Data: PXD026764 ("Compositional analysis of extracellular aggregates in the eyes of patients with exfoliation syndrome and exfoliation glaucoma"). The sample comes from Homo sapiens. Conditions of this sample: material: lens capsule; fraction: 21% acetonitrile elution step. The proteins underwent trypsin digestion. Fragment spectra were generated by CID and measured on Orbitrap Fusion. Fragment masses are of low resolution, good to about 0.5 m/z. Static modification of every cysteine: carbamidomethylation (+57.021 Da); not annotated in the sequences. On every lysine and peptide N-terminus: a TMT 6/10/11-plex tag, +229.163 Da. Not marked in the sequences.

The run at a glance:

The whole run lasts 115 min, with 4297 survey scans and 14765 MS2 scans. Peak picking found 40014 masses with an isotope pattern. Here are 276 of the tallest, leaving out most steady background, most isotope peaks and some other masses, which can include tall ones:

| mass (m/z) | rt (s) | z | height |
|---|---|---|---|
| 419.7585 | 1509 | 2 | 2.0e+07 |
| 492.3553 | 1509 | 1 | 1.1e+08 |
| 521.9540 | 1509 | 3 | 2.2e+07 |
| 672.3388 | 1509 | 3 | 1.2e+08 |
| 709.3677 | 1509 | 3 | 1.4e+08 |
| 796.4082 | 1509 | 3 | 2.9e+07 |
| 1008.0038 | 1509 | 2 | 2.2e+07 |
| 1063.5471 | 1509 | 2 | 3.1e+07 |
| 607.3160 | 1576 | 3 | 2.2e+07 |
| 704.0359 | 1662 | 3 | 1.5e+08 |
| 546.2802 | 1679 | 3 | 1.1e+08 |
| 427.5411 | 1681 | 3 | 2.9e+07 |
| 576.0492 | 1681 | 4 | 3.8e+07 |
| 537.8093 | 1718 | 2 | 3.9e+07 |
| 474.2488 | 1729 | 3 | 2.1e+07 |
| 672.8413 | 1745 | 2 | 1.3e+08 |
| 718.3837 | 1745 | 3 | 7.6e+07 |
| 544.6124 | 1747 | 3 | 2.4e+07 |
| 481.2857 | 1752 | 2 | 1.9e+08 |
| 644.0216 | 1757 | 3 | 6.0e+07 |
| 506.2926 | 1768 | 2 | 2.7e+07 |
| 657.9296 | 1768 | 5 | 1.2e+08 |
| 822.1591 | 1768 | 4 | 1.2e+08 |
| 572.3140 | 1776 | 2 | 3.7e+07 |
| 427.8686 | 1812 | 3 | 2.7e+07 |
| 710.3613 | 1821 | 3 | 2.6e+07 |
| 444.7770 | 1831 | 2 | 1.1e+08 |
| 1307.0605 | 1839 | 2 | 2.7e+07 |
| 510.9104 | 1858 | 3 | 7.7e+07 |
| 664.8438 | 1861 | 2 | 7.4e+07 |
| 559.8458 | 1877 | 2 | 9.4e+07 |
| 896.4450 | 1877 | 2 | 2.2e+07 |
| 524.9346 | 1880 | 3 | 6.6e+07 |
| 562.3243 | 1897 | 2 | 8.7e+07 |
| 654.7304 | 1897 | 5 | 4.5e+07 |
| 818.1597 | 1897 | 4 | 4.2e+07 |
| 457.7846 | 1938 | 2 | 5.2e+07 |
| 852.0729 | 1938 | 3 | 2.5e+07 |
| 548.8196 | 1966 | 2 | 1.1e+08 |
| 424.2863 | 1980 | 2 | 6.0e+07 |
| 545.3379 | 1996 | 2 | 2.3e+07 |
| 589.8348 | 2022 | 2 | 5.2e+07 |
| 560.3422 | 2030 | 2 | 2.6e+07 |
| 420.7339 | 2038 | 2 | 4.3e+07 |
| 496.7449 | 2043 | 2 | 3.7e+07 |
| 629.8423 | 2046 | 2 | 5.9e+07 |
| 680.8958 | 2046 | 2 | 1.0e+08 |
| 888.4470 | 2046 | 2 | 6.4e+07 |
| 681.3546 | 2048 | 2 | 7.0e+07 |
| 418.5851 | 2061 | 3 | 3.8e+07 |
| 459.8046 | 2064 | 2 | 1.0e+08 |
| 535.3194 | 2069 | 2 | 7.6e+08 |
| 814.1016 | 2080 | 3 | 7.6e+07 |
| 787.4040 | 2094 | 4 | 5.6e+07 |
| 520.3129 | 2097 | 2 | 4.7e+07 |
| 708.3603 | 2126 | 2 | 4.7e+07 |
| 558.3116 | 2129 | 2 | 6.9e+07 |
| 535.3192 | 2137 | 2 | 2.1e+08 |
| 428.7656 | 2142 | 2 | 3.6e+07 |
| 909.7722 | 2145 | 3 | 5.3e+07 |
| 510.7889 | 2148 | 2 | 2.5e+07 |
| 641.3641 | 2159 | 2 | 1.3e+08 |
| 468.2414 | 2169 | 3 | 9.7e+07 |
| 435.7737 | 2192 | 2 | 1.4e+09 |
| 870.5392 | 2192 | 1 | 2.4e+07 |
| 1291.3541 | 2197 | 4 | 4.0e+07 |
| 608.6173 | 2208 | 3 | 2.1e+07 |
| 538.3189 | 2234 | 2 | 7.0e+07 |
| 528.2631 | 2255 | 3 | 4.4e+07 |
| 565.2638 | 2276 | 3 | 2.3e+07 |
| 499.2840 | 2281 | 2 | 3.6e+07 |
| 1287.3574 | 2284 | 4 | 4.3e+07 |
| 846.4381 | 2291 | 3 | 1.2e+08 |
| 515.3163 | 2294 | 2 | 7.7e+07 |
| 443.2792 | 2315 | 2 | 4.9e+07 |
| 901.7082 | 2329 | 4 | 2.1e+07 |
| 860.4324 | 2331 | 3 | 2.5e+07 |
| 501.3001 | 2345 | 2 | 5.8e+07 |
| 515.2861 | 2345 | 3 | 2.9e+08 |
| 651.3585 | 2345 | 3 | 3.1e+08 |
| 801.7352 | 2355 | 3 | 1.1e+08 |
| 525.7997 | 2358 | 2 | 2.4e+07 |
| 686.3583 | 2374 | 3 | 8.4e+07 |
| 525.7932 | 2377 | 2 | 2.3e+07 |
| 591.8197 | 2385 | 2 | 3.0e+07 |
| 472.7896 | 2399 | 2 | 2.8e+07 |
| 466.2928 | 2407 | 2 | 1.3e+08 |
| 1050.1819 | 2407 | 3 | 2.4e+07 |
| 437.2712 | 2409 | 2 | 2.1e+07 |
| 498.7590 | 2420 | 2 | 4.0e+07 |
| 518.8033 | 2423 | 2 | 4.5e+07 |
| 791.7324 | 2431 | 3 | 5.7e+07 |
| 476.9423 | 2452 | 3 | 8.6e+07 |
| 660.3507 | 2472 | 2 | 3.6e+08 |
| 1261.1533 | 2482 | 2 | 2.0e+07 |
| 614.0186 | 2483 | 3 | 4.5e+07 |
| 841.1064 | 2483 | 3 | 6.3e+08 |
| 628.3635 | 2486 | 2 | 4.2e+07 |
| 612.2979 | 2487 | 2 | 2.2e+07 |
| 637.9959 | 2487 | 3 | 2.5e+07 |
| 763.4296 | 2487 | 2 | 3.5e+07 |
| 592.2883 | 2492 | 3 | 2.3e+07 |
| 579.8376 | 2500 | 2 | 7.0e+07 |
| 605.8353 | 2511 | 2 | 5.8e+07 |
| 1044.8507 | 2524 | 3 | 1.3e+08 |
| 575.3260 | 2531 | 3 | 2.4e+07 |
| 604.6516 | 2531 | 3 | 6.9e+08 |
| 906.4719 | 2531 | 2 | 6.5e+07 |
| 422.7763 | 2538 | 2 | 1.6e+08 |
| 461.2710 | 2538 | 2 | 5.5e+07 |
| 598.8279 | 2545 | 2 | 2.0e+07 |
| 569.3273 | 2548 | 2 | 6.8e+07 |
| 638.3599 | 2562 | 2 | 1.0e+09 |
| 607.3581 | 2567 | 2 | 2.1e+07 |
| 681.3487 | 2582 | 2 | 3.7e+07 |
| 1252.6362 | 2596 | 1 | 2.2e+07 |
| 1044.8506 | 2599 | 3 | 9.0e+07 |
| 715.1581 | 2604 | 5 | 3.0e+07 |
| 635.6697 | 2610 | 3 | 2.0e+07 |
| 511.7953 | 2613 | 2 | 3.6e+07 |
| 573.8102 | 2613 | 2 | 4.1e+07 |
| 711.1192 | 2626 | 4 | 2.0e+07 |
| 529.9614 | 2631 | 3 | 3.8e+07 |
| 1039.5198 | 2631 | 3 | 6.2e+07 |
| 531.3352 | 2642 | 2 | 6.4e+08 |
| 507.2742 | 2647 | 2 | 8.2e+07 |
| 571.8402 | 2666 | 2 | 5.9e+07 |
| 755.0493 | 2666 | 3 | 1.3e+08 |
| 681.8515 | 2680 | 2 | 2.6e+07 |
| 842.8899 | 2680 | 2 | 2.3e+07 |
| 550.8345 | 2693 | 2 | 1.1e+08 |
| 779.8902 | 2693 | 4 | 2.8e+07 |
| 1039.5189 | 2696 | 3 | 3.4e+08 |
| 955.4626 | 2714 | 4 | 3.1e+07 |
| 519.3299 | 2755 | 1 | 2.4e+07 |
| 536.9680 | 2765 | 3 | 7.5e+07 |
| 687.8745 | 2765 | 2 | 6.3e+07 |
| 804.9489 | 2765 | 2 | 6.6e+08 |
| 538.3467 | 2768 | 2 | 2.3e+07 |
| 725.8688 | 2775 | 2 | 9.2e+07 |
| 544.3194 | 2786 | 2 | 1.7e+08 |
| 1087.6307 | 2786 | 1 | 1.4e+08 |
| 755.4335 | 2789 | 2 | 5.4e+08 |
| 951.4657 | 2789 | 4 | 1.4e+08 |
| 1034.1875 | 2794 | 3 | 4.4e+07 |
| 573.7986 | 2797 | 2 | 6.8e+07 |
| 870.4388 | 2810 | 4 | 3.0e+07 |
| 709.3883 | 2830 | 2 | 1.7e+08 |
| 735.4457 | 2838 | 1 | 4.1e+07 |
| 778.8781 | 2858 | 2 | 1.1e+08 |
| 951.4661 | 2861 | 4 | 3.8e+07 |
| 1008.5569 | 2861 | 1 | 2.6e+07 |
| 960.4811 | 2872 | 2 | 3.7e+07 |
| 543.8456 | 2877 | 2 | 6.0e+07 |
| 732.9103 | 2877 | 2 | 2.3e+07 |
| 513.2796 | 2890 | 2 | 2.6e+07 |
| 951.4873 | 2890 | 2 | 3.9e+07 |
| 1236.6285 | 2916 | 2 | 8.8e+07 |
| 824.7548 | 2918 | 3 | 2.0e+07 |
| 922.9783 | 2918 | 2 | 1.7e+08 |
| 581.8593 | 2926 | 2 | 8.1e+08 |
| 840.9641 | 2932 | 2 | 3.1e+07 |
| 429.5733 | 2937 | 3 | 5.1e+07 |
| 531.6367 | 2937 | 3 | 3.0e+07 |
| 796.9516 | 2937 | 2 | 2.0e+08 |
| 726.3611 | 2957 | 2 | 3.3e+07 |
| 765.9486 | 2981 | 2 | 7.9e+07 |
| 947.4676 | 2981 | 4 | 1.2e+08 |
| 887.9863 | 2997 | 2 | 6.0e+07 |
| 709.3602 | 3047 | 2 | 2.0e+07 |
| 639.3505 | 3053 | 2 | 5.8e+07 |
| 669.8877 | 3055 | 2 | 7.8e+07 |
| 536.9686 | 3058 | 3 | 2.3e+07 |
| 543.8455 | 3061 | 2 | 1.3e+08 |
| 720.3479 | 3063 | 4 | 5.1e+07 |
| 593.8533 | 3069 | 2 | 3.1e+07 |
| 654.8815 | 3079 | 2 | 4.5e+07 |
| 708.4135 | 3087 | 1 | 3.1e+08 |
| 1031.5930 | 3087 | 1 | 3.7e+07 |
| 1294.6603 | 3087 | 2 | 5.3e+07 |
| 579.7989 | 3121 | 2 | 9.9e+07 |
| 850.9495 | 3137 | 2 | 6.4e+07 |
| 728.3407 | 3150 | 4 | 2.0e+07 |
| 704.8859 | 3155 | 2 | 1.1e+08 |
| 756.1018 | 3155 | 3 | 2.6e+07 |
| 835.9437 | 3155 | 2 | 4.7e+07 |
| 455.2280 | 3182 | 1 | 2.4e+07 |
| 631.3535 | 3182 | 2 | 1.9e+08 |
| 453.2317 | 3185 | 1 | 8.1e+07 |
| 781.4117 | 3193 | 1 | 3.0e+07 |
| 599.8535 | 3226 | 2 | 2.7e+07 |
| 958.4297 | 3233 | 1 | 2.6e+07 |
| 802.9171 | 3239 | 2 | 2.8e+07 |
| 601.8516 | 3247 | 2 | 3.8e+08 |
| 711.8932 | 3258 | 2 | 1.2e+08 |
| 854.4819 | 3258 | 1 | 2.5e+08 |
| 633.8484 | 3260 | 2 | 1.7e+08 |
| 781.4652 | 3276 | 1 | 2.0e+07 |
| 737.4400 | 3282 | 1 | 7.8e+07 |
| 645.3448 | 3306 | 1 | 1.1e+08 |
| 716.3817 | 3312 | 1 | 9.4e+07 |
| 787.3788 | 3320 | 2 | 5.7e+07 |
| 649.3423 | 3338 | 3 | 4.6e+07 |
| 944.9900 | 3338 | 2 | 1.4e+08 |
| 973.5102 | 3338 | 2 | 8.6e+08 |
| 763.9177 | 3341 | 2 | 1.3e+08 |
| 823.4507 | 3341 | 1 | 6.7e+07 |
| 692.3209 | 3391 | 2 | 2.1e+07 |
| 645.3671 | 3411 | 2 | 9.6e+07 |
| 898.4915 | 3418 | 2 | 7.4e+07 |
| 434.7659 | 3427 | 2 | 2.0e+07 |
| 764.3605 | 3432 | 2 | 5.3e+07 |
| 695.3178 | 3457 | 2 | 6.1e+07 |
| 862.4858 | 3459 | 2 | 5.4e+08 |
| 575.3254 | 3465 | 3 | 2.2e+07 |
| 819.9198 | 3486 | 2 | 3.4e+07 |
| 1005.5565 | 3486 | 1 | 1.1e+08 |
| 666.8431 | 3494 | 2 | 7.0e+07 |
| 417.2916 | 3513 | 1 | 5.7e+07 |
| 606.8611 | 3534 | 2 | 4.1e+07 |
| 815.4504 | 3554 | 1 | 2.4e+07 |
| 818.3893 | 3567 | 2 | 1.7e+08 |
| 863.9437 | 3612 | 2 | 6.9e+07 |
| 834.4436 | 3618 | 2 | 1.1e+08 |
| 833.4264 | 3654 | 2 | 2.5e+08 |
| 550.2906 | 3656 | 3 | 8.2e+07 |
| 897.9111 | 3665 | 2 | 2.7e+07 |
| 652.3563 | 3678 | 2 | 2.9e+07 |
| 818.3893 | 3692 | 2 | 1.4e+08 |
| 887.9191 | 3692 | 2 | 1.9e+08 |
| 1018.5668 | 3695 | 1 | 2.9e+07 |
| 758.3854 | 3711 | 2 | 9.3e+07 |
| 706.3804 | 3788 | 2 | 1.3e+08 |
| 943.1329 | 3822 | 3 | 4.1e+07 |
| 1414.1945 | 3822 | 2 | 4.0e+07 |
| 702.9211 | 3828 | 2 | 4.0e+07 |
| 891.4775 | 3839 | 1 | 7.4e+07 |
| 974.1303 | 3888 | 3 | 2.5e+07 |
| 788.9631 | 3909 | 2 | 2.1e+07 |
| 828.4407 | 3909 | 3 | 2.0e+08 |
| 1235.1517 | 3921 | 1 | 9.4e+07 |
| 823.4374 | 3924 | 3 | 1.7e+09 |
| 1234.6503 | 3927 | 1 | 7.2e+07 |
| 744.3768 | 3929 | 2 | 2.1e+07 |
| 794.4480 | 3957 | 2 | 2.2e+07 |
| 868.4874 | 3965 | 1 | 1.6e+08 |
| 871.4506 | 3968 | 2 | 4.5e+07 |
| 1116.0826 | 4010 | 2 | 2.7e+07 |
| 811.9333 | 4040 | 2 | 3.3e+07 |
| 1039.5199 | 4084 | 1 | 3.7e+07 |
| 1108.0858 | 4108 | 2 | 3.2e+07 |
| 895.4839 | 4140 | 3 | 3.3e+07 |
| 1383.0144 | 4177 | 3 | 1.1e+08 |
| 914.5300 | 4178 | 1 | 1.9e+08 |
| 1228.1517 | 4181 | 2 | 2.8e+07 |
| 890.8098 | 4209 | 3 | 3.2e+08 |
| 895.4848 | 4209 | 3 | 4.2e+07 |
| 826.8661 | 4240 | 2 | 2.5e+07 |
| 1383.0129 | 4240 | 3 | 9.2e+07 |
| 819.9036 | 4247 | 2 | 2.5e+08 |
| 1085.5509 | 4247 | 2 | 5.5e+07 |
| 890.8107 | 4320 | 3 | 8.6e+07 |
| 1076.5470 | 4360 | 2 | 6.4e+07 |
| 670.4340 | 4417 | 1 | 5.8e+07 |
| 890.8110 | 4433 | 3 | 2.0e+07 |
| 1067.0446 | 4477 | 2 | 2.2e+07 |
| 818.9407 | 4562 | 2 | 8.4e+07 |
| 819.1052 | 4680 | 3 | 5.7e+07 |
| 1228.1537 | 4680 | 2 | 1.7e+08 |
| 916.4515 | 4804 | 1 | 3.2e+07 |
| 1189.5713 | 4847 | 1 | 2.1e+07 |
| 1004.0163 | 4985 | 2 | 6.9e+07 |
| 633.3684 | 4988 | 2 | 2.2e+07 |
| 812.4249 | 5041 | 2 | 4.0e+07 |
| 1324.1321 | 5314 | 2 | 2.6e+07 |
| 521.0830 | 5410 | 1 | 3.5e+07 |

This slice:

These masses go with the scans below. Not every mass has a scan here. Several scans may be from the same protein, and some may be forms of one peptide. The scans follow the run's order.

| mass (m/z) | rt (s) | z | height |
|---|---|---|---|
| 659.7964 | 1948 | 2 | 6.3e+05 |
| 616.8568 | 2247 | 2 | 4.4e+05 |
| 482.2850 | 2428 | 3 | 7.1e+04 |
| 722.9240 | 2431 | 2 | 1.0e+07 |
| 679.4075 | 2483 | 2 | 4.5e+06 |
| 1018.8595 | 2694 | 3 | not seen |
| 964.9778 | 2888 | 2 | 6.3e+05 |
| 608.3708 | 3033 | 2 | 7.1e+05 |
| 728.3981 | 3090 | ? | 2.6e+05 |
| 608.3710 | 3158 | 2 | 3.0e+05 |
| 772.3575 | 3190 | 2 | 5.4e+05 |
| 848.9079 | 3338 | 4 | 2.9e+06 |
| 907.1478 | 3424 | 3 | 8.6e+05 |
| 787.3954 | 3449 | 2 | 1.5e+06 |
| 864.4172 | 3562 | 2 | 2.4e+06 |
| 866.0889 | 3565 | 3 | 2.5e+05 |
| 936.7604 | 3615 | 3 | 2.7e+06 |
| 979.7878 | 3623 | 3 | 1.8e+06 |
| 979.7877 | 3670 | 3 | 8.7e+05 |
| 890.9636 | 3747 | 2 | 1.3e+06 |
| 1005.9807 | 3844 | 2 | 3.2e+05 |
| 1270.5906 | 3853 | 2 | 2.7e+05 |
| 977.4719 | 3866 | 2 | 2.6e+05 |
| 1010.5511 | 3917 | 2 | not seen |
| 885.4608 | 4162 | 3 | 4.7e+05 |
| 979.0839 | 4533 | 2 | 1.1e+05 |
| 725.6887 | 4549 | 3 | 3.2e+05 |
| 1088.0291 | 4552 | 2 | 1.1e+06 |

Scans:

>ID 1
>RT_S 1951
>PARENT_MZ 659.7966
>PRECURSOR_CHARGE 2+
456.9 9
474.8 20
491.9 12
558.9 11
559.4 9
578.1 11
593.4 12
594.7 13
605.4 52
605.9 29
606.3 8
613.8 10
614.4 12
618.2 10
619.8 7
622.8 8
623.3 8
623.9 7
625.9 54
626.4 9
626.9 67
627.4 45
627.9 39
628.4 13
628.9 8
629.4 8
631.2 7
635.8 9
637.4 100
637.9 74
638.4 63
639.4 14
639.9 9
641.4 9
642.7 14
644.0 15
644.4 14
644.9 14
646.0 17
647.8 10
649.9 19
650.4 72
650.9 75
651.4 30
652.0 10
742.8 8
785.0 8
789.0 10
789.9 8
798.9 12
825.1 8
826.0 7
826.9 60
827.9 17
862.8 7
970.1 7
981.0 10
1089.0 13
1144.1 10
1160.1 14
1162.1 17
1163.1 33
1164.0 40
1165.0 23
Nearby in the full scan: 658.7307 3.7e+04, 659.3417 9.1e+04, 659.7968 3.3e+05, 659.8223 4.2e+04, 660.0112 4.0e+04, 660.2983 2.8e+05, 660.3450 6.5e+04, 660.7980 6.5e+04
Interpreted peaks: no ion series assigned
Call: not identified

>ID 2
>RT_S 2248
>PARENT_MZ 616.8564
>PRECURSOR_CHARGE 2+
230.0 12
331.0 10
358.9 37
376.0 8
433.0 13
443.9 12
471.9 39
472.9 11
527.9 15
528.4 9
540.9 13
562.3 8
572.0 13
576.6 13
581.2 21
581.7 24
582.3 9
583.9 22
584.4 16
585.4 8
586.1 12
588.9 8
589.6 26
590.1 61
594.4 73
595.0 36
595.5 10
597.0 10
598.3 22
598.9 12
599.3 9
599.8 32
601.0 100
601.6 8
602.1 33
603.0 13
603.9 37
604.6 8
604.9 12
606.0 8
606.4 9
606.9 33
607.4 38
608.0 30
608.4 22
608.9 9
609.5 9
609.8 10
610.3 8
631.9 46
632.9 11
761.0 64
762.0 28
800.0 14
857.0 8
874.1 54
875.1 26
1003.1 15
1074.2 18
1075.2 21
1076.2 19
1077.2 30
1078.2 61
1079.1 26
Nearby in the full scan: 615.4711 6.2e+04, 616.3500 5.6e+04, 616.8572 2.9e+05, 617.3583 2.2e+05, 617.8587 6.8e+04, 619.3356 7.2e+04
Interpreted peaks: a1 at 331.0, b1 at 358.9, y1 at 376.0, y2 at 433.0, a2 at 443.9, b2 at 471.9, b2 isotope at 472.9, y4 at 601.0, a3 at 603.9, p-H2O^2+ at 607.4, b3 at 631.9, b3 isotope at 632.9, y5 at 761.0, y5 isotope at 762.0, b5 at 800.0, b6 at 857.0, y6 at 874.1, y6 isotope at 875.1
Call: EICPAGK
Reliability: good
Source protein: Latent-transforming growth factor beta-binding protein 3 (LTBP3, Q9NS15)

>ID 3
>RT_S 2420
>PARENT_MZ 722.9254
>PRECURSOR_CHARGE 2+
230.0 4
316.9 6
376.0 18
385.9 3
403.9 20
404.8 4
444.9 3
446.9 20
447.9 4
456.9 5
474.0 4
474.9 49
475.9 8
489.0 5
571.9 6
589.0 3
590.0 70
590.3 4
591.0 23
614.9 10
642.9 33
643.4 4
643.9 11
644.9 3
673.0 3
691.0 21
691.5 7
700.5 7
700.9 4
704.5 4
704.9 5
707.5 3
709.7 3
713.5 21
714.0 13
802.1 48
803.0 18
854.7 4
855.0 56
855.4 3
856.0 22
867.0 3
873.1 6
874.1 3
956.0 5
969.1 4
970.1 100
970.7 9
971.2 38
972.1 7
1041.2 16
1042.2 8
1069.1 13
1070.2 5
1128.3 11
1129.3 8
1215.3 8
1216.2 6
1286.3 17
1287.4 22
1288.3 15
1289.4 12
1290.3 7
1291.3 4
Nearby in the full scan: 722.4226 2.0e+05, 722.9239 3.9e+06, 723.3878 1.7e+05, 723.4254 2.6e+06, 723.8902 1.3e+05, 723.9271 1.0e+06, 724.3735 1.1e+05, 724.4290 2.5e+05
Interpreted peaks: b1 at 316.9, y1 at 376.0, b2-H2O at 385.9, b2 at 403.9, b2 isotope at 404.8, a3 at 446.9, b3-H2O at 456.9, b3 at 474.9, b3 isotope at 475.9, y2 at 489.0, b4 at 571.9, y3 at 590.0, b5 at 642.9, p-H2O^2+ at 713.5, y5 at 802.1, y5 isotope at 803.0, b7 at 855.0, y6 at 873.1, y6 isotope at 874.1, b8 at 956.0, y7 at 970.1, y8 at 1041.2, y8 isotope at 1042.2, b9 at 1069.1, b9 isotope at 1070.2, y9 at 1128.3, y9 isotope at 1129.3
Call: SSAPAPDTLK
Reliability: firm
Source protein: Collagen alpha-4(IV) chain (COL4A4, P53420)

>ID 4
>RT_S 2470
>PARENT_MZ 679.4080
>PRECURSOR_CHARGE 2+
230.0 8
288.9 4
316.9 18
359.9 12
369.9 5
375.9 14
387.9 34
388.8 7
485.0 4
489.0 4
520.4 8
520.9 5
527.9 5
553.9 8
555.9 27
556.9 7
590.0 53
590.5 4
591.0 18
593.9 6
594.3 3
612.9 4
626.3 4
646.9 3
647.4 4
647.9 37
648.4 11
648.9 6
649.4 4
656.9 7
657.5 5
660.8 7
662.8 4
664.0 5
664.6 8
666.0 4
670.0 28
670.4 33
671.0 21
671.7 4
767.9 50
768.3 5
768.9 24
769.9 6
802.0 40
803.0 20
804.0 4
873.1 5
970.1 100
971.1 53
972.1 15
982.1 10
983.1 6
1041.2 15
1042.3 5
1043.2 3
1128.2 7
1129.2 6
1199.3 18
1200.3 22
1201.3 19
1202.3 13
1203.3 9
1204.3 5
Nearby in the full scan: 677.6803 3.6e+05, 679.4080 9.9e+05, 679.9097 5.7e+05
Relative to scan 3, the neutral mass is about 87.03 Da lighter. The peaks in common include scan 3's b1, y1, y2, y3, y5, y6, y7 and y8. Shifted by that mass: scan 3's b3 to 387.9 (b2 here), b4 to 485.0 (b3 here), b5 to 555.9 (b4 here), b7 to 767.9 (b6 here), b9 to 982.1 (b8 here).
Interpreted peaks: a1 at 288.9, b1 at 316.9, a2 at 359.9, b2-H2O at 369.9, y1 at 375.9, b2 at 387.9, b2 isotope at 388.8, b3 at 485.0, y2 at 489.0, y8^2+ at 520.9, b4 at 555.9, b4 isotope at 556.9, y3 at 590.0, p-H2O^2+ at 670.4, b6 at 767.9, y5 at 802.0, y5 isotope at 803.0, y6 at 873.1, y7 at 970.1, y7 isotope at 971.1, b8 at 982.1, b8 isotope at 983.1, y8 at 1041.2, y8 isotope at 1042.3
Call: SAPAPDTLK
Reliability: good
Source protein: Collagen alpha-4(IV) chain (COL4A4, P53420)

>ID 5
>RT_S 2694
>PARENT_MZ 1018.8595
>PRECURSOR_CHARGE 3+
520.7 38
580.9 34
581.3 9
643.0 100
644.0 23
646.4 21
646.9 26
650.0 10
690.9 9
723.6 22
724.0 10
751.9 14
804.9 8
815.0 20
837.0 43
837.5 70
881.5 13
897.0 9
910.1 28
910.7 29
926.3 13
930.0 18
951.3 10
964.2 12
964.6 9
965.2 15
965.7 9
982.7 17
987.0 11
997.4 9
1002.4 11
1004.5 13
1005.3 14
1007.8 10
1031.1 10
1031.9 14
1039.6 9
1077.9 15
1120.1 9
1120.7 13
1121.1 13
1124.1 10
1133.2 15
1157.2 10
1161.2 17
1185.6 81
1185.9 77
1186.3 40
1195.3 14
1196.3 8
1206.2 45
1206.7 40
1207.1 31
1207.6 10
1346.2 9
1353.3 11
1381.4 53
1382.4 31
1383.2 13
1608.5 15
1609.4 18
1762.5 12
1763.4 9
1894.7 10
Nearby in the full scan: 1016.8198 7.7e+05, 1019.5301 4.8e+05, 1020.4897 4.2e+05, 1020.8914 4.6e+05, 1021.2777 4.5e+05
Interpreted peaks: b7^2+ at 580.9, y4 at 643.0, y13^2+ at 723.6, b12^2+ at 804.9, y6 at 815.0, y16^2+ at 837.5, b14^2+ at 881.5, b15^2+ at 930.0, b16^2+ at 987.0, y19^2+ at 1005.3, b19^2+ at 1120.7, b7 at 1161.2, y10 at 1195.3, y10 isotope at 1196.3, b21^2+ at 1206.7, a9 at 1353.3, b9 at 1381.4, b9 isotope at 1382.4, b12 at 1608.5, b12 isotope at 1609.4, b14 at 1762.5, b14 isotope at 1763.4
Call: KGDTGEDGYP(ox)GGPGPP(ox)GPIGDP(ox)GPK
Reliability: speculative
Source protein: Collagen alpha-4(IV) chain (COL4A4, P53420), if the peptide is right

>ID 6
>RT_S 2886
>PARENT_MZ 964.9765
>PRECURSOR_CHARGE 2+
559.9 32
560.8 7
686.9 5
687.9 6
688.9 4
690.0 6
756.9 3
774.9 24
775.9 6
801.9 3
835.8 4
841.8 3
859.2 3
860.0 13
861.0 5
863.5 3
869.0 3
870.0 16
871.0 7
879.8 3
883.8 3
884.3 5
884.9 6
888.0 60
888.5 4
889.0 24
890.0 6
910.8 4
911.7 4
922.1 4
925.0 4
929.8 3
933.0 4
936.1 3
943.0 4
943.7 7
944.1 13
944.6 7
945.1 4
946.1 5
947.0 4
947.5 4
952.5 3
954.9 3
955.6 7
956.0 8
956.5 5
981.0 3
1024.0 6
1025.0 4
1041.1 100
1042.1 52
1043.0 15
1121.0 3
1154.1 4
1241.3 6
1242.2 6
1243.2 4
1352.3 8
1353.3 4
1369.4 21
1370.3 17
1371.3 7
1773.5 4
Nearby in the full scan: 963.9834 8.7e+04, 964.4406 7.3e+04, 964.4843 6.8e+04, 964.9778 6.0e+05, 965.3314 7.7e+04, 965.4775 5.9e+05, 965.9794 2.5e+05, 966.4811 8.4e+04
Interpreted peaks: b3 at 559.9, b3 isotope at 560.8, y5 at 686.9, b4 at 687.9, b5-H2O at 756.9, b5 at 774.9, b5 isotope at 775.9, a6 at 860.0, b6-H2O at 870.0, b6-H2O isotope at 871.0, b6 at 888.0, y7 at 944.1, p-H2O^2+ at 956.0, y8 at 1041.1, y8 isotope at 1042.1, y9 at 1154.1, y10 at 1241.3, y11-NH3 at 1352.3, y11-NH3 isotope at 1353.3, y11 at 1369.4, y11 isotope at 1370.3
Call: SQDQSIPPCPQTWR
Reliability: fair
Source protein: Collagen alpha-4(IV) chain (COL4A4, P53420), if the peptide is right

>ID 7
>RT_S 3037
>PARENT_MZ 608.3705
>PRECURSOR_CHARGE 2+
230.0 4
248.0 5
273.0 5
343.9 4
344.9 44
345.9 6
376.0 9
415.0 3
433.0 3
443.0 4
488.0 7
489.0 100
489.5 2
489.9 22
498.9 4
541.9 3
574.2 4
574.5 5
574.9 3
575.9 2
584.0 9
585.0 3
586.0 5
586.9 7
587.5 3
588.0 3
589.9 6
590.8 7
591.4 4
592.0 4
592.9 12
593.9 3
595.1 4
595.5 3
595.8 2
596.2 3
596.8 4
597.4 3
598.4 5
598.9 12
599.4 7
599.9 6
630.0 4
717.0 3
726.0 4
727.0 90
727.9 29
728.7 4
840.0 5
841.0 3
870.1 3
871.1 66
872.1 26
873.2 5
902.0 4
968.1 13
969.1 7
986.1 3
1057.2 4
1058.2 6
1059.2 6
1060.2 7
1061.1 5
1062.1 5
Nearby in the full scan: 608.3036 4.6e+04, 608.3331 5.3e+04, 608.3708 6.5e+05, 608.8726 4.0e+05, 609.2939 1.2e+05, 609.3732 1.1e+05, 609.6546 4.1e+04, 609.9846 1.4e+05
Interpreted peaks: b1 at 344.9, y1 at 376.0, y2 at 489.0, b3 at 498.9, a4 at 584.0, p-H2O^2+ at 598.9, b5 at 727.0, b5 isotope at 727.9, y6 at 871.1, y6 isotope at 872.1
Call: DPGLN(deam)LK
Reliability: fair
Source protein: Carbohydrate sulfotransferase 7 (CHST7, Q9NS84), if the peptide is right

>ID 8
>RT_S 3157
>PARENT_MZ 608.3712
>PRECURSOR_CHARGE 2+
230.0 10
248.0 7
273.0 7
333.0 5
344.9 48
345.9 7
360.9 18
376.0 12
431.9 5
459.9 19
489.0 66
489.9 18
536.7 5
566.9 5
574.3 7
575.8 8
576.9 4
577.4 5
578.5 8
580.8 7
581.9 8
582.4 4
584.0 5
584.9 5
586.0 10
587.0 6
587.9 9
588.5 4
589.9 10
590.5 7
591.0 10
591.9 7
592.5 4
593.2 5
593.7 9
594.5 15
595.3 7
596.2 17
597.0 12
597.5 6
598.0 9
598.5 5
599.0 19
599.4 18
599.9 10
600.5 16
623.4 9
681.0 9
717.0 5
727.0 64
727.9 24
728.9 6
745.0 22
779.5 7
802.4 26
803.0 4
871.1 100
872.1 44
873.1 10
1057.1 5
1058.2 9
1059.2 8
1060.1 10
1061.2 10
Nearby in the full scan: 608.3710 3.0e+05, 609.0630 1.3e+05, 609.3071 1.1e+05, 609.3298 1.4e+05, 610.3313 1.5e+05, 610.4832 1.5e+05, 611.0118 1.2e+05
Interpreted peaks: b1 at 344.9, y1 at 376.0, y2 at 489.0, y2 isotope at 489.9, a4 at 584.0, y3-H2O at 586.0, p-H2O^2+ at 599.0, b5 at 727.0, b5 isotope at 727.9, y6 at 871.1, y6 isotope at 872.1
Call: DPGLN(deam)LK
Reliability: good
Source protein: Carbohydrate sulfotransferase 7 (CHST7, Q9NS84)

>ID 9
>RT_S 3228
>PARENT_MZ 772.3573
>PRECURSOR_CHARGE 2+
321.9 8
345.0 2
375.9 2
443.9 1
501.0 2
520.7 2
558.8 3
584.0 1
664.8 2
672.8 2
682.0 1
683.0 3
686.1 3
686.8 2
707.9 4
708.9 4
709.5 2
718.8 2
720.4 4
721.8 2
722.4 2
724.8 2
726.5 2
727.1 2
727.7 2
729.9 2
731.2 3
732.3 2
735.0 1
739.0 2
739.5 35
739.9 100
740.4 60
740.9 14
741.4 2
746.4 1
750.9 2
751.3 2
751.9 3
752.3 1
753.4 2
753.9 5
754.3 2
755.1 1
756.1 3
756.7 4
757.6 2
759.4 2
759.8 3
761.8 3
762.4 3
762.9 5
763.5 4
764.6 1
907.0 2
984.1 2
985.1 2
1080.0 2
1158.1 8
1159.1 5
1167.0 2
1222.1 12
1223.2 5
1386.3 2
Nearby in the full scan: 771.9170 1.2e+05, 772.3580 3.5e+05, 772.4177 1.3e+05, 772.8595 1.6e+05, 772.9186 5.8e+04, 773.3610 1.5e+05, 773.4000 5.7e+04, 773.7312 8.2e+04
Interpreted peaks: no ion series assigned
Call: unassigned

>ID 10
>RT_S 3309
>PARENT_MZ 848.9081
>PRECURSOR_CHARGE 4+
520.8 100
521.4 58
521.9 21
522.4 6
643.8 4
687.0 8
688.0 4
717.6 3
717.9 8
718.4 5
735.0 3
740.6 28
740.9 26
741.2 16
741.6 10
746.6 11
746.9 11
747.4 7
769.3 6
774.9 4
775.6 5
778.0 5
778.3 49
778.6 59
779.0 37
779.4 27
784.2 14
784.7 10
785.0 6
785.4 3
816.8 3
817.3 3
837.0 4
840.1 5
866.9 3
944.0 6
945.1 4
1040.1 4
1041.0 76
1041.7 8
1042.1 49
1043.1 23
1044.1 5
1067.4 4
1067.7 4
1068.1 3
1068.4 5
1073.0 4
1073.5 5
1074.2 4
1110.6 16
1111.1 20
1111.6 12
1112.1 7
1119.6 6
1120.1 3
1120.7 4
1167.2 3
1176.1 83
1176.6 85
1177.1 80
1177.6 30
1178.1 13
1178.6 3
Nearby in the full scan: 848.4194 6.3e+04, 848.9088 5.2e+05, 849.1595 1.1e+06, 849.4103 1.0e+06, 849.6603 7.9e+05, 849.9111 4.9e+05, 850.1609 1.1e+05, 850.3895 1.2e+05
Interpreted peaks: y8^2+ at 521.4, y8 at 1041.7, b19-H2O^2+ at 1111.1, b19^2+ at 1120.1, b20^2+ at 1176.6
Call: CAVCEAPAQAVAVHSQDQSIPPCPQTWR
Reliability: tentative
Source protein: Collagen alpha-4(IV) chain (COL4A4, P53420), if the peptide is right

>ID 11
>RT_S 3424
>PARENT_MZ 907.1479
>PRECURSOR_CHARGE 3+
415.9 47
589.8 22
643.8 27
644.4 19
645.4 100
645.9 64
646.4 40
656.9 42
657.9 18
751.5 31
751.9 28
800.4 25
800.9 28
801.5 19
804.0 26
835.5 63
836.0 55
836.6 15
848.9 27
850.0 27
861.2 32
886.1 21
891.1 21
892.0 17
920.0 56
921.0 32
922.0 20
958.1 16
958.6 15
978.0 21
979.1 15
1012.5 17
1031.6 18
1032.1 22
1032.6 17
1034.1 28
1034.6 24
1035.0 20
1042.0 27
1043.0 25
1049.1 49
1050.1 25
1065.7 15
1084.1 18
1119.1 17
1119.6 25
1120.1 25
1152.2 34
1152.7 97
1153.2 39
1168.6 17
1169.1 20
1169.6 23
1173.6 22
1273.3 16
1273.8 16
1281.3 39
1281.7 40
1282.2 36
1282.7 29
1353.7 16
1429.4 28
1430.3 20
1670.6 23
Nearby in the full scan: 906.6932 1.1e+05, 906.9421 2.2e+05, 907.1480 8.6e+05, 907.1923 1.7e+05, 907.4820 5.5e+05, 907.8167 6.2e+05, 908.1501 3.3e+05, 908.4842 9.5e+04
Interpreted peaks: b2 at 415.9, y5 at 589.8, y9^2+ at 645.9, b4 at 656.9, b4 isotope at 657.9, y11^2+ at 751.5, b5 at 804.0, y13^2+ at 835.5, b6 at 891.1, y16^2+ at 958.1, b7 at 978.0, b7 isotope at 979.1, y17^2+ or b8-NH3 at 1032.1, b8 at 1049.1, b8 isotope at 1050.1, b16^2+ at 1065.7, y19^2+ at 1152.7, b18^2+ at 1173.6, b20^2+ or y9-NH3 at 1273.3, b12 at 1429.4, b12 isotope at 1430.3, y13 at 1670.6
Call: ADLQFSSAPAPDTLKESQ(deam)AQR
Reliability: fair
Close rivals: ADLQFSSAPAPDTLKESQAQ(deam)R (speculative)
Positional isomers that this scan does not fully resolve.
Source protein: Collagen alpha-4(IV) chain (COL4A4, P53420)

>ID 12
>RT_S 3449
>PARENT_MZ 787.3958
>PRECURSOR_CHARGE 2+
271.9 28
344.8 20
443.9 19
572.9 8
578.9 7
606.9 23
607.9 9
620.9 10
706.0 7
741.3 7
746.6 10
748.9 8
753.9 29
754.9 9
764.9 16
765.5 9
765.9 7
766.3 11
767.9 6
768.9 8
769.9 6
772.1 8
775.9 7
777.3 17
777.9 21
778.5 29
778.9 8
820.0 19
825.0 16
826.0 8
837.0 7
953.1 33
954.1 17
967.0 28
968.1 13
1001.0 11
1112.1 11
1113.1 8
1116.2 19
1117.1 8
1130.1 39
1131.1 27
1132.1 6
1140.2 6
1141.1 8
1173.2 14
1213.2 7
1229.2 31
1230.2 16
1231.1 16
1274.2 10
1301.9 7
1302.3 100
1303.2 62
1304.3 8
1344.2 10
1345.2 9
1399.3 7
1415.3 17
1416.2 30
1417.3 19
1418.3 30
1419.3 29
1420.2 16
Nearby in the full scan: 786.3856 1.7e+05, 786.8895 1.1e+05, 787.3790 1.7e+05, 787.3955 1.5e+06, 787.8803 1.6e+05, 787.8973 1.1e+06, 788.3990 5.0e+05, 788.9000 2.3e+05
Interpreted peaks: b1 at 344.8, b2 at 443.9, a3 at 578.9, b3 at 606.9, b3 isotope at 607.9, y5 at 620.9, y6 at 748.9, b4 at 753.9, b4 isotope at 754.9, p-H2O^2+ at 777.9, y7 at 820.0, b5 at 825.0, b5 isotope at 826.0, b6 at 953.1, b6 isotope at 954.1, y8 at 967.0, y8 isotope at 968.1, b7 at 1116.2, b7 isotope at 1117.1, y9 at 1130.1, y9 isotope at 1131.1, b8 at 1173.2, y10 at 1229.2, y10 isotope at 1230.2, a9 at 1274.2, b9 at 1302.3, b9 isotope at 1303.2, b10 at 1399.3
Call: N(deam)VYFAQYGEPR
Reliability: firm
Source protein: Divergent protein kinase domain 2A (DIPK2A, Q8NDZ4)

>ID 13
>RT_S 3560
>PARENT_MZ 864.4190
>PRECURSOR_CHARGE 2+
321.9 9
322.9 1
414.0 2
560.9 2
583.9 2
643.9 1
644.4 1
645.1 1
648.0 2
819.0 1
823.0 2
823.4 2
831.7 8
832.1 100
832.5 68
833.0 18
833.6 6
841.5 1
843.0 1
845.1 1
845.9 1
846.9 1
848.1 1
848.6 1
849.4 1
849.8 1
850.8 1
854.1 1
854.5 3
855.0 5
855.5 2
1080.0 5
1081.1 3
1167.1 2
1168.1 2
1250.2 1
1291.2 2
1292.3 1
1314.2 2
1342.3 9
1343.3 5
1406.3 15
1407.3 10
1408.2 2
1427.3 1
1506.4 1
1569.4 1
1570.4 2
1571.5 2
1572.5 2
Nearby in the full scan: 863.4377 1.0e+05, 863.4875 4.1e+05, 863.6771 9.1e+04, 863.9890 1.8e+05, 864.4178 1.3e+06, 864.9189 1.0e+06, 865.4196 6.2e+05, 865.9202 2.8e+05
Interpreted peaks: y2 at 321.9, b4 at 648.0, p-H2O^2+ at 855.0, y9 at 1080.0, y9 isotope at 1081.1, y10 at 1167.1, y10 isotope at 1168.1, b10 at 1291.2, b10 isotope at 1292.3, b11 at 1406.3, b11 isotope at 1407.3
Call: ALM(ox)SPGSCLEDFR
Reliability: speculative
Source protein: Collagen alpha-4(IV) chain (COL4A4, P53420), if the peptide is right

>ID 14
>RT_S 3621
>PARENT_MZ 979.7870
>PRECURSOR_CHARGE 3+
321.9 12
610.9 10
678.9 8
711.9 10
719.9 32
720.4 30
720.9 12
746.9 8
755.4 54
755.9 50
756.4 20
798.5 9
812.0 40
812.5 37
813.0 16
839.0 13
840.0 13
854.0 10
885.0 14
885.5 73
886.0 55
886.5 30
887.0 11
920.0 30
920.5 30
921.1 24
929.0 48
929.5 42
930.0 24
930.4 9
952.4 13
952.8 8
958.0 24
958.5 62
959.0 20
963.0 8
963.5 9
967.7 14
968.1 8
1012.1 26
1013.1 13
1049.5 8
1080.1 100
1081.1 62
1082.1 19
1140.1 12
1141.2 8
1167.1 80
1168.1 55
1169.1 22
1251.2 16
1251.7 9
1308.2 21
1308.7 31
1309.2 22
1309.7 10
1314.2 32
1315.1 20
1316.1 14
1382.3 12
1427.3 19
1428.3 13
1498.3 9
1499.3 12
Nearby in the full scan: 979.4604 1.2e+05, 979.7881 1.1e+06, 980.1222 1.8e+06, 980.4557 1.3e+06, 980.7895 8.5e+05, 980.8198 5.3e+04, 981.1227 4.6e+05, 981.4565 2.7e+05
Interpreted peaks: y2 at 321.9, b3 at 610.9, y5 at 678.9, b13^2+ at 719.9, b14^2+ at 755.4, b15^2+ at 812.0, y6 at 839.0, b6 at 840.0, b16^2+ at 885.5, b17^2+ at 929.0, y18^2+ at 963.5, b20^2+ or y20^2+ at 1049.5, y9 at 1080.1, y9 isotope at 1081.1, b9 at 1140.1, b9 isotope at 1141.2, y10 at 1167.1, y10 isotope at 1168.1, b23^2+ at 1251.2, b24^2+ at 1308.7, y11 at 1314.2, y11 isotope at 1315.1, b25^2+ at 1382.3, y12 at 1427.3, y12 isotope at 1428.3, y13 at 1498.3
Call: LMHTGAGDQGGGQALM(ox)SPGSCLEDFR
Reliability: firm
Source protein: Collagen alpha-4(IV) chain (COL4A4, P53420)

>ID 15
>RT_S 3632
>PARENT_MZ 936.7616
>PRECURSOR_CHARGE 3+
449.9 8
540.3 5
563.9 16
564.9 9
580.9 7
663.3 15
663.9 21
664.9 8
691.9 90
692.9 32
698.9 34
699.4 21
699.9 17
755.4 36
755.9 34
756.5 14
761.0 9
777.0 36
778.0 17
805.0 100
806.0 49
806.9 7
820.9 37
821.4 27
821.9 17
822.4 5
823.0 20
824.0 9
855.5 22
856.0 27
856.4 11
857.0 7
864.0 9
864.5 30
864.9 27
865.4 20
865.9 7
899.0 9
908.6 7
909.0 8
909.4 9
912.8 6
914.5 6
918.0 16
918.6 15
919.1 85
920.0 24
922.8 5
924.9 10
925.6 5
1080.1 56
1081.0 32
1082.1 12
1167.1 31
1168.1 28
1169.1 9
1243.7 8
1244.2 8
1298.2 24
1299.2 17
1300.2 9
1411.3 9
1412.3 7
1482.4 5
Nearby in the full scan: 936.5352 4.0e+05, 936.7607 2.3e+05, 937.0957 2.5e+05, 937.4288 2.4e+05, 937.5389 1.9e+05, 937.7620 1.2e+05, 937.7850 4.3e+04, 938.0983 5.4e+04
Against scan 14, the neutral mass is about 129.08 Da lighter. The peaks in common include scan 14's y9 and y10. Moved by the same mass, divided by the ion's charge: that scan's b16^2+ to 820.9 (b15^2+ here), b17^2+ to 864.5 (b16^2+ here), b24^2+ to 1244.2 (b23^2+ here), y12 to 1298.2 (y11 here).
Interpreted peaks: b7^2+ at 449.9, y9^2+ at 540.3, b3-H2O at 580.9, b12^2+ at 663.9, b13^2+ at 698.9, b14^2+ at 755.4, b15^2+ at 820.9, b16^2+ at 864.5, b7 at 899.0, y7-NH3 at 909.0, y9 at 1080.1, y9 isotope at 1081.0, y10 at 1167.1, y10 isotope at 1168.1, b23^2+ at 1244.2, y11 at 1298.2, y11 isotope at 1299.2, y12 at 1411.3, y12 isotope at 1412.3, y13 at 1482.4
Call: MHTGAGDQGGGQALMSPGSCLEDFR
Reliability: good
Source protein: Collagen alpha-4(IV) chain (COL4A4, P53420)

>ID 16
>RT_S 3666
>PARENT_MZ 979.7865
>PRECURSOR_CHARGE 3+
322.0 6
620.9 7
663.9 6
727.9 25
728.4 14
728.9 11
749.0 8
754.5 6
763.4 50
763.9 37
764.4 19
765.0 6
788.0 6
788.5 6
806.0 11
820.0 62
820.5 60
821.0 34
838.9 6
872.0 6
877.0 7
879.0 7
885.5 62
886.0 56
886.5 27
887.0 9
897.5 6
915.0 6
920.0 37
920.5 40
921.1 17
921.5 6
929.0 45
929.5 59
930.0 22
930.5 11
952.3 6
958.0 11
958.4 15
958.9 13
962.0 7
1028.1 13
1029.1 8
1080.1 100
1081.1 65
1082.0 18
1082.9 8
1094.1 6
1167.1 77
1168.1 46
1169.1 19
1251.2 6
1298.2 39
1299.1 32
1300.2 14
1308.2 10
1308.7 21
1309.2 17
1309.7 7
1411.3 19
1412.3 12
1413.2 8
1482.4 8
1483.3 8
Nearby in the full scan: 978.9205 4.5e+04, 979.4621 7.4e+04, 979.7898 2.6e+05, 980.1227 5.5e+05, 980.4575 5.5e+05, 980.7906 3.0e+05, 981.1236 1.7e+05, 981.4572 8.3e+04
The same precursor as scan 14. A modification may sit on another residue here, which would move the fragments between the two sites. Recurring here: scan 14's b16^2+, b17^2+, b23^2+, b24^2+, y2, y6, y9 and y10.
Interpreted peaks: y2 at 322.0, b12^2+ at 663.9, b13^2+ at 728.4, b14-H2O^2+ at 754.5, b14^2+ at 763.4, y14^2+ at 806.0, b15^2+ at 820.0, y6 at 838.9, b16^2+ at 885.5, b17^2+ at 929.5, b8 at 1028.1, b8 isotope at 1029.1, y9 at 1080.1, y9 isotope at 1081.1, y10 at 1167.1, y10 isotope at 1168.1, b23^2+ at 1251.2, y11 at 1298.2, y11 isotope at 1299.1, b24^2+ at 1308.7, b12-H2O at 1309.2, y12 at 1411.3, y12 isotope at 1412.3, y13 at 1482.4, y13 isotope at 1483.3
Call: LM(ox)HTGAGDQGGGQALMSPGSCLEDFR
Reliability: good
Source protein: Collagen alpha-4(IV) chain (COL4A4, P53420)

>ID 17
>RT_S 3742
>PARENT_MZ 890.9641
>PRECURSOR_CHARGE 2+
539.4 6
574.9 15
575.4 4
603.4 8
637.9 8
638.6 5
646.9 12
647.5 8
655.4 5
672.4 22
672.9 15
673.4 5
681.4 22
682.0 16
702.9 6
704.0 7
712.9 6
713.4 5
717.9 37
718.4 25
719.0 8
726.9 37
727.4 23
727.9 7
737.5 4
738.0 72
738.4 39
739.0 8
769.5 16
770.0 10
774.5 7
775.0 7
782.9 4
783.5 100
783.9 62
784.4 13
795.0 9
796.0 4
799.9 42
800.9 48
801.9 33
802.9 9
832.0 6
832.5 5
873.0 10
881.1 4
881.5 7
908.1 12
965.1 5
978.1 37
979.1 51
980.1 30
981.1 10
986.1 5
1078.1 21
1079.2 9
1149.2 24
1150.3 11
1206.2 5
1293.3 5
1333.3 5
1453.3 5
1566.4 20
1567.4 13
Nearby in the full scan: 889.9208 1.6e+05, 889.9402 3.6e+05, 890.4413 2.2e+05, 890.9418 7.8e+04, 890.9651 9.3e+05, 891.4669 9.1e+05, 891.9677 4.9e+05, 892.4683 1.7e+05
Interpreted peaks: y5 at 574.9, y7 at 702.9, b13^2+ at 783.9, b5 at 795.0, b5 isotope at 796.0, y9 at 873.0, b6 at 908.1, b7 at 965.1, y10 at 986.1, b8 at 1078.1, b8 isotope at 1079.2, b9 at 1149.2, b9 isotope at 1150.3, b10 at 1206.2, b11 at 1293.3, b12 at 1453.3, b13 at 1566.4, b13 isotope at 1567.4
Call: AHNQDLGLAGSCLPV
Reliability: firm
Source protein: Collagen alpha-4(IV) chain (COL4A4, P53420)

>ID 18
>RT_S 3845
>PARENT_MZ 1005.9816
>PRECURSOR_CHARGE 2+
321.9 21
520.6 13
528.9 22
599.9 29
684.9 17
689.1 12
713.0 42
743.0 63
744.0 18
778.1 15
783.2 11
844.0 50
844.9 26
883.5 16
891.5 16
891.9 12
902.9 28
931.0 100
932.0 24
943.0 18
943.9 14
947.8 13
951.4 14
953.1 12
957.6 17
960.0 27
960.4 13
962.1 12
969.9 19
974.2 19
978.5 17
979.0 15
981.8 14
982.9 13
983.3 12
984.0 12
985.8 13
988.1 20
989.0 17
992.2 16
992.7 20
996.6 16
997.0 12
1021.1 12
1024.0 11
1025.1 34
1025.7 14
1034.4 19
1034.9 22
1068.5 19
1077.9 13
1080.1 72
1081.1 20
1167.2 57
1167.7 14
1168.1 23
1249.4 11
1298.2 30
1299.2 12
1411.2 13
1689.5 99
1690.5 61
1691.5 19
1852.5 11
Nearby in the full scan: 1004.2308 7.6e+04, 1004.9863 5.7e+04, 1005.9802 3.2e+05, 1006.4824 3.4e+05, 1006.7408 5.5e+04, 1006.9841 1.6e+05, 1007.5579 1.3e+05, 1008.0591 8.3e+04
Relative to scan 15, this peptide measures about 797.31 Da lighter. Recurring here: scan 15's y9, y10, y11 and y12.
Interpreted peaks: y2 at 321.9, b4 at 528.9, b5 at 599.9, a6 at 684.9, b6 at 713.0, b7 at 844.0, b7 isotope at 844.9, b8 at 931.0, b8 isotope at 932.0, y8 at 983.3, p-H2O^2+ at 996.6, y9 at 1080.1, y9 isotope at 1081.1, y10 at 1167.2, y11 at 1298.2, y11 isotope at 1299.2, y12 at 1411.2, b15 at 1689.5, b15 isotope at 1690.5
Call: GGGQALMSPGSCLEDFR
Reliability: fair
Source protein: Collagen alpha-4(IV) chain (COL4A4, P53420), if the peptide is right

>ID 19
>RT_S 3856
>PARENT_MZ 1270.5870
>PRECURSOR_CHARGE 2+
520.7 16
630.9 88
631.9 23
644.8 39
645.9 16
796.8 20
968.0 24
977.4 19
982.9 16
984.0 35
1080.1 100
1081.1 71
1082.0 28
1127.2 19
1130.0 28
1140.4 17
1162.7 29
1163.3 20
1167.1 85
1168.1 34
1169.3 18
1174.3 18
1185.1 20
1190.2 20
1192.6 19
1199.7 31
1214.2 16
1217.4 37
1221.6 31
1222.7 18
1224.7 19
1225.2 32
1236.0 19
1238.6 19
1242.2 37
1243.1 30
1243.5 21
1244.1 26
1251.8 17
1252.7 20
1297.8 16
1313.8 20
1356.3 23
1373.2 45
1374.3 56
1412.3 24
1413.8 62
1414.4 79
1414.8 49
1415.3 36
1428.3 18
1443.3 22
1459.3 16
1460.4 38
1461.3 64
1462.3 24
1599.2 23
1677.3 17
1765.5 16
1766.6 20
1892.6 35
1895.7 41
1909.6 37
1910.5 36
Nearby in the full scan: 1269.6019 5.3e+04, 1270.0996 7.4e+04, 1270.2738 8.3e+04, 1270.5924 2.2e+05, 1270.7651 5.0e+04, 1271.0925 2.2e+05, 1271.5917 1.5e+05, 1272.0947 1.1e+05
Compared with scan 15, the neutral mass is about 268.10 Da lighter. Shared peaks include scan 15's y9 and y10. Moved by the same mass: scan 15's b7 to 630.9 (b5 here).
Interpreted peaks: b5 at 630.9, b5 isotope at 631.9, y8 at 982.9, y9 at 1080.1, y9 isotope at 1081.1, y10 at 1167.1, y10 isotope at 1168.1, a12 at 1214.2, b12 at 1242.2, b12 isotope at 1243.1, b13-NH3 at 1356.3, b13 at 1373.2, b14-NH3 at 1443.3, b14 at 1460.4, y18 at 1909.6, y18 isotope at 1910.5
Call: TGAGDQGGGQALMSPGSCLEDFR
Reliability: tentative
Source protein: Collagen alpha-4(IV) chain (COL4A4, P53420), if the peptide is right

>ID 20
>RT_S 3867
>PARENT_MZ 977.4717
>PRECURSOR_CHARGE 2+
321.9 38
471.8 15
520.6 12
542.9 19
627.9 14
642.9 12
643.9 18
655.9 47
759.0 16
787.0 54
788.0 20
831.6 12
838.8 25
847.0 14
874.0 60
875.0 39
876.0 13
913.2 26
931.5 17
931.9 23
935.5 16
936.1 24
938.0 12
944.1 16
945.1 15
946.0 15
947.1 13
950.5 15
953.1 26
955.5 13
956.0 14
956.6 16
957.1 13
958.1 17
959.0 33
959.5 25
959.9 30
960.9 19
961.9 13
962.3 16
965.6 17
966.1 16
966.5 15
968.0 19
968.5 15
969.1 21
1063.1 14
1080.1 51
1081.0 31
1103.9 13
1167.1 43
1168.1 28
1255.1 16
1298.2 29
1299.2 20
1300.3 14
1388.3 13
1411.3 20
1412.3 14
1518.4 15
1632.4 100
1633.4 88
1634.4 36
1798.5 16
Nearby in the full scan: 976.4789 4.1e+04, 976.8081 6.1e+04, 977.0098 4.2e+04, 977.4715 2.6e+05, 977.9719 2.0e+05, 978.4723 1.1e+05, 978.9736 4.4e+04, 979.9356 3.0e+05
Compared with scan 15, this peptide measures about 854.33 Da lighter. Recurring here: scan 15's y9, y10, y11 and y12.
Interpreted peaks: y2 at 321.9, b3 at 471.8, b4 at 542.9, a5 at 627.9, b5 at 655.9, a6 at 759.0, b6 at 787.0, b6 isotope at 788.0, b7 at 874.0, b7 isotope at 875.0, b8-H2O at 953.1, y8-NH3 at 966.1, p-H2O^2+ at 968.0, y9-NH3 at 1063.1, y9 at 1080.1, y9 isotope at 1081.0, y10 at 1167.1, y10 isotope at 1168.1, y11 at 1298.2, y11 isotope at 1299.2, b12 at 1388.3, y12 at 1411.3, y12 isotope at 1412.3, b14 at 1632.4, b14 isotope at 1633.4
Call: GGQALMSPGSCLEDFR
Reliability: fair
Source protein: Collagen alpha-4(IV) chain (COL4A4, P53420), if the peptide is right

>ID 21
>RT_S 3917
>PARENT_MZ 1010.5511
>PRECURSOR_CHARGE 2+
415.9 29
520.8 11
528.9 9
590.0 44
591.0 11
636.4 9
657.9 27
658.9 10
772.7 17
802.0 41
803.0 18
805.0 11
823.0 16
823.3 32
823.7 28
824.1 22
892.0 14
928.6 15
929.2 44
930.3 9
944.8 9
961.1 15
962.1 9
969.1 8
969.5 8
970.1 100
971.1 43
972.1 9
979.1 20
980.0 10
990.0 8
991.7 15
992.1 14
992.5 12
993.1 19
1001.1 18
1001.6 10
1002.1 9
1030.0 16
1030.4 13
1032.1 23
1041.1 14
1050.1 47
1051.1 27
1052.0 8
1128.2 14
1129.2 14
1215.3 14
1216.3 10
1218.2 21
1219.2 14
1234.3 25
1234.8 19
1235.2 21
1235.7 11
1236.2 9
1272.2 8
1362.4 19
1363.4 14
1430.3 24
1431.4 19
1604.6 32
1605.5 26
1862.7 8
Compared with scan 3, the neutral mass is about 575.25 Da heavier. Recurring here: that scan's y3, y5, y7, y8 and y9. Shifted by that mass: that scan's b1 to 892.0 (b6 here), b2 to 979.1 (b7 here), b3 to 1050.1 (b8 here), b5 to 1218.2 (b10 here), b7 to 1430.3 (b12 here).
Interpreted peaks: b2 at 415.9, b3 at 528.9, y3 at 590.0, y3 isotope at 591.0, b4 at 657.9, b4 isotope at 658.9, y5 at 802.0, y5 isotope at 803.0, b5 at 805.0, b6 at 892.0, b7-H2O at 961.1, y7 at 970.1, y7 isotope at 971.1, b7 at 979.1, b7 isotope at 980.0, p-H2O^2+ at 1001.1, b8-H2O at 1032.1, y8 at 1041.1, b8 at 1050.1, b8 isotope at 1051.1, y9 at 1128.2, y10 at 1215.3, y10 isotope at 1216.3, b10 at 1218.2, b10 isotope at 1219.2, y11 at 1362.4, y11 isotope at 1363.4, b12 at 1430.3, b12 isotope at 1431.4, y13 at 1604.6, y13 isotope at 1605.5
Call: ADLQ(deam)FSSAPAPDTLK
Reliability: firm
Source protein: Collagen alpha-4(IV) chain (COL4A4, P53420)

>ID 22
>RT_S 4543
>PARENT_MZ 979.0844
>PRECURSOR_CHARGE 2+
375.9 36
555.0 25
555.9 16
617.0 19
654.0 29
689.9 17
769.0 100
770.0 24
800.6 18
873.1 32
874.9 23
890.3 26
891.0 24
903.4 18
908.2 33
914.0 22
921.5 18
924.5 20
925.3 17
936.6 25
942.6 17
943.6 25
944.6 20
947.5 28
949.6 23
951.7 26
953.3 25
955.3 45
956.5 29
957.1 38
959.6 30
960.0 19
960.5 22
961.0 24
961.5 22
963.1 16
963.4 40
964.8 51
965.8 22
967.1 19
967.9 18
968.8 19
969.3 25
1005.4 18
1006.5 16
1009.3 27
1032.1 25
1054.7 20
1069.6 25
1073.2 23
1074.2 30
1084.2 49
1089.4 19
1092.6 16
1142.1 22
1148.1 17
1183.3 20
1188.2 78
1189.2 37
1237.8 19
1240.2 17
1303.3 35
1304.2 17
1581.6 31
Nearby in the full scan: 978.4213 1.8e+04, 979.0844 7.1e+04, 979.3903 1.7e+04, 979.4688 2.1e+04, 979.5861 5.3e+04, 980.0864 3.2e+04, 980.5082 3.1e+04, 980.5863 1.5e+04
Interpreted peaks: y1 at 375.9, b3 at 555.0, b4 at 654.0, b5 at 769.0, b5 isotope at 770.0, y6 at 873.1, b7 at 969.3, b8 at 1084.2, b9 at 1183.3, y9 at 1188.2, y9 isotope at 1189.2, y10 at 1303.3, y10 isotope at 1304.2, b13 at 1581.6
Call: VIIVDAEN(deam)VLVADK
Reliability: good
Source protein: Divergent protein kinase domain 2A (DIPK2A, Q8NDZ4)

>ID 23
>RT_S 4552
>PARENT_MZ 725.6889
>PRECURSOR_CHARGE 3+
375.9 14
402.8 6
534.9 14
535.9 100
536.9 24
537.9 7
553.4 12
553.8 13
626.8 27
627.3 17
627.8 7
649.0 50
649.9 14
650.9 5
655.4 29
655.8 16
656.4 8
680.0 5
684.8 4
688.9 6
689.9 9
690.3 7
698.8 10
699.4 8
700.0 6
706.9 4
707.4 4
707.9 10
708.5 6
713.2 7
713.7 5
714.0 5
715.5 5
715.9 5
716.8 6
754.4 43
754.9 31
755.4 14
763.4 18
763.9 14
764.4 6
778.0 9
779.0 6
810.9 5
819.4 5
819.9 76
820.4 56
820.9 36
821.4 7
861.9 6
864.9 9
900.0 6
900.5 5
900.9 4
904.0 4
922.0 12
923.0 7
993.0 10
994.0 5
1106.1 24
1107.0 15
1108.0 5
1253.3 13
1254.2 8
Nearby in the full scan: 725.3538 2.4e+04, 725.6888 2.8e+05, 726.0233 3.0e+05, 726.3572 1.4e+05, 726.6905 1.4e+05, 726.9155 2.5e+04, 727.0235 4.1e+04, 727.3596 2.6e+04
Interpreted peaks: y1 at 375.9, y7^2+ at 534.9, y2 at 535.9, y2 isotope at 536.9, b7^2+ at 553.8, b8^2+ at 626.8, y3 at 649.0, y3 isotope at 649.9, b9^2+ at 655.4, b10-H2O^2+ at 689.9, b10^2+ at 698.8, b11-H2O^2+ at 754.4, b11^2+ at 763.4, y4 at 778.0, b12^2+ at 819.9, b5 at 861.9, b13^2+ at 900.0, y6 at 922.0, y6 isotope at 923.0, b6 at 993.0, b6 isotope at 994.0, b7 at 1106.1, b7 isotope at 1107.0, b8 at 1253.3, b8 isotope at 1254.2
Call: DIDECMLFGSEICK
Reliability: firm
Source protein: Latent-transforming growth factor beta-binding protein 3 (LTBP3, Q9NS15)

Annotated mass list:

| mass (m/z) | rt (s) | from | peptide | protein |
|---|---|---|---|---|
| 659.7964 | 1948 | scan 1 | not assigned | - |
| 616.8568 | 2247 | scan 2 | EICPAGK | LTBP3 |
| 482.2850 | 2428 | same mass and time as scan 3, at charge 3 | SSAPAPDTLK | COL4A4 |
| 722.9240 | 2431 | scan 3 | SSAPAPDTLK | COL4A4 |
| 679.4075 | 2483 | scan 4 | SAPAPDTLK | COL4A4 |
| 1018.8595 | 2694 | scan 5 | KGDTGEDGYP(ox)GGPGPP(ox)GPIGDP(ox)GPK (only a guess) | COL4A4, if the peptide is right |
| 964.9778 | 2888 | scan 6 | SQDQSIPPCPQTWR (uncertain) | COL4A4, if the peptide is right |
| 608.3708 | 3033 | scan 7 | DPGLN(deam)LK (uncertain) | CHST7, if the peptide is right |
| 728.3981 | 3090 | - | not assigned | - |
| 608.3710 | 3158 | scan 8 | DPGLN(deam)LK | CHST7 |
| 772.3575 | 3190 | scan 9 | not assigned | - |
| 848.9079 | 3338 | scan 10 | CAVCEAPAQAVAVHSQDQSIPPCPQTWR (uncertain) | COL4A4, if the peptide is right |
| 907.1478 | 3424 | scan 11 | ADLQFSSAPAPDTLKESQ(deam)AQR (site uncertain) | COL4A4 |
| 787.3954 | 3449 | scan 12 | N(deam)VYFAQYGEPR | DIPK2A |
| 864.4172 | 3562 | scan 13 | ALM(ox)SPGSCLEDFR (only a guess) | COL4A4, if the peptide is right |
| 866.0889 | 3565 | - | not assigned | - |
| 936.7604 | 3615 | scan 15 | MHTGAGDQGGGQALMSPGSCLEDFR | COL4A4 |
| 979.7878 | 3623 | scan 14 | LMHTGAGDQGGGQALM(ox)SPGSCLEDFR | COL4A4 |
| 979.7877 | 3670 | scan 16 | LM(ox)HTGAGDQGGGQALMSPGSCLEDFR | COL4A4 |
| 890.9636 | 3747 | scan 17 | AHNQDLGLAGSCLPV | COL4A4 |
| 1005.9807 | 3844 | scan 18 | GGGQALMSPGSCLEDFR (uncertain) | COL4A4, if the peptide is right |
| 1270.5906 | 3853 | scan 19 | TGAGDQGGGQALMSPGSCLEDFR (uncertain) | COL4A4, if the peptide is right |
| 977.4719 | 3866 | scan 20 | GGQALMSPGSCLEDFR (uncertain) | COL4A4, if the peptide is right |
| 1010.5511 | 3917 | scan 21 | ADLQ(deam)FSSAPAPDTLK | COL4A4 |
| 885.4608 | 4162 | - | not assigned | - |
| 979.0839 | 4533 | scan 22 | VIIVDAEN(deam)VLVADK | DIPK2A |
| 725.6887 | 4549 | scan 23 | DIDECMLFGSEICK | LTBP3 |
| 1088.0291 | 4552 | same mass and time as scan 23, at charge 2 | DIDECMLFGSEICK | LTBP3 |

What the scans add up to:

- Scans 2 and 23: 2 peptides of Latent-transforming growth factor beta-binding protein 3 (LTBP3, Q9NS15). These scans cover residues 453-459 and 993-1006 of its 1303 residues.
- Scans 3, 4, 11, 14, 15, 16, 17 and 21: 7 peptides of Collagen alpha-4(IV) chain (COL4A4, P53420). These scans cover residues 1502-1516, 1602-1627 and 1657-1677 of its 1690 residues. Scans 5, 6, 10, 13, 18, 19 and 20 may belong here too.
- Scans 12 and 22: 2 peptides of Divergent protein kinase domain 2A (DIPK2A, Q8NDZ4). These scans cover residues 90-100 and 302-315 of its 430 residues.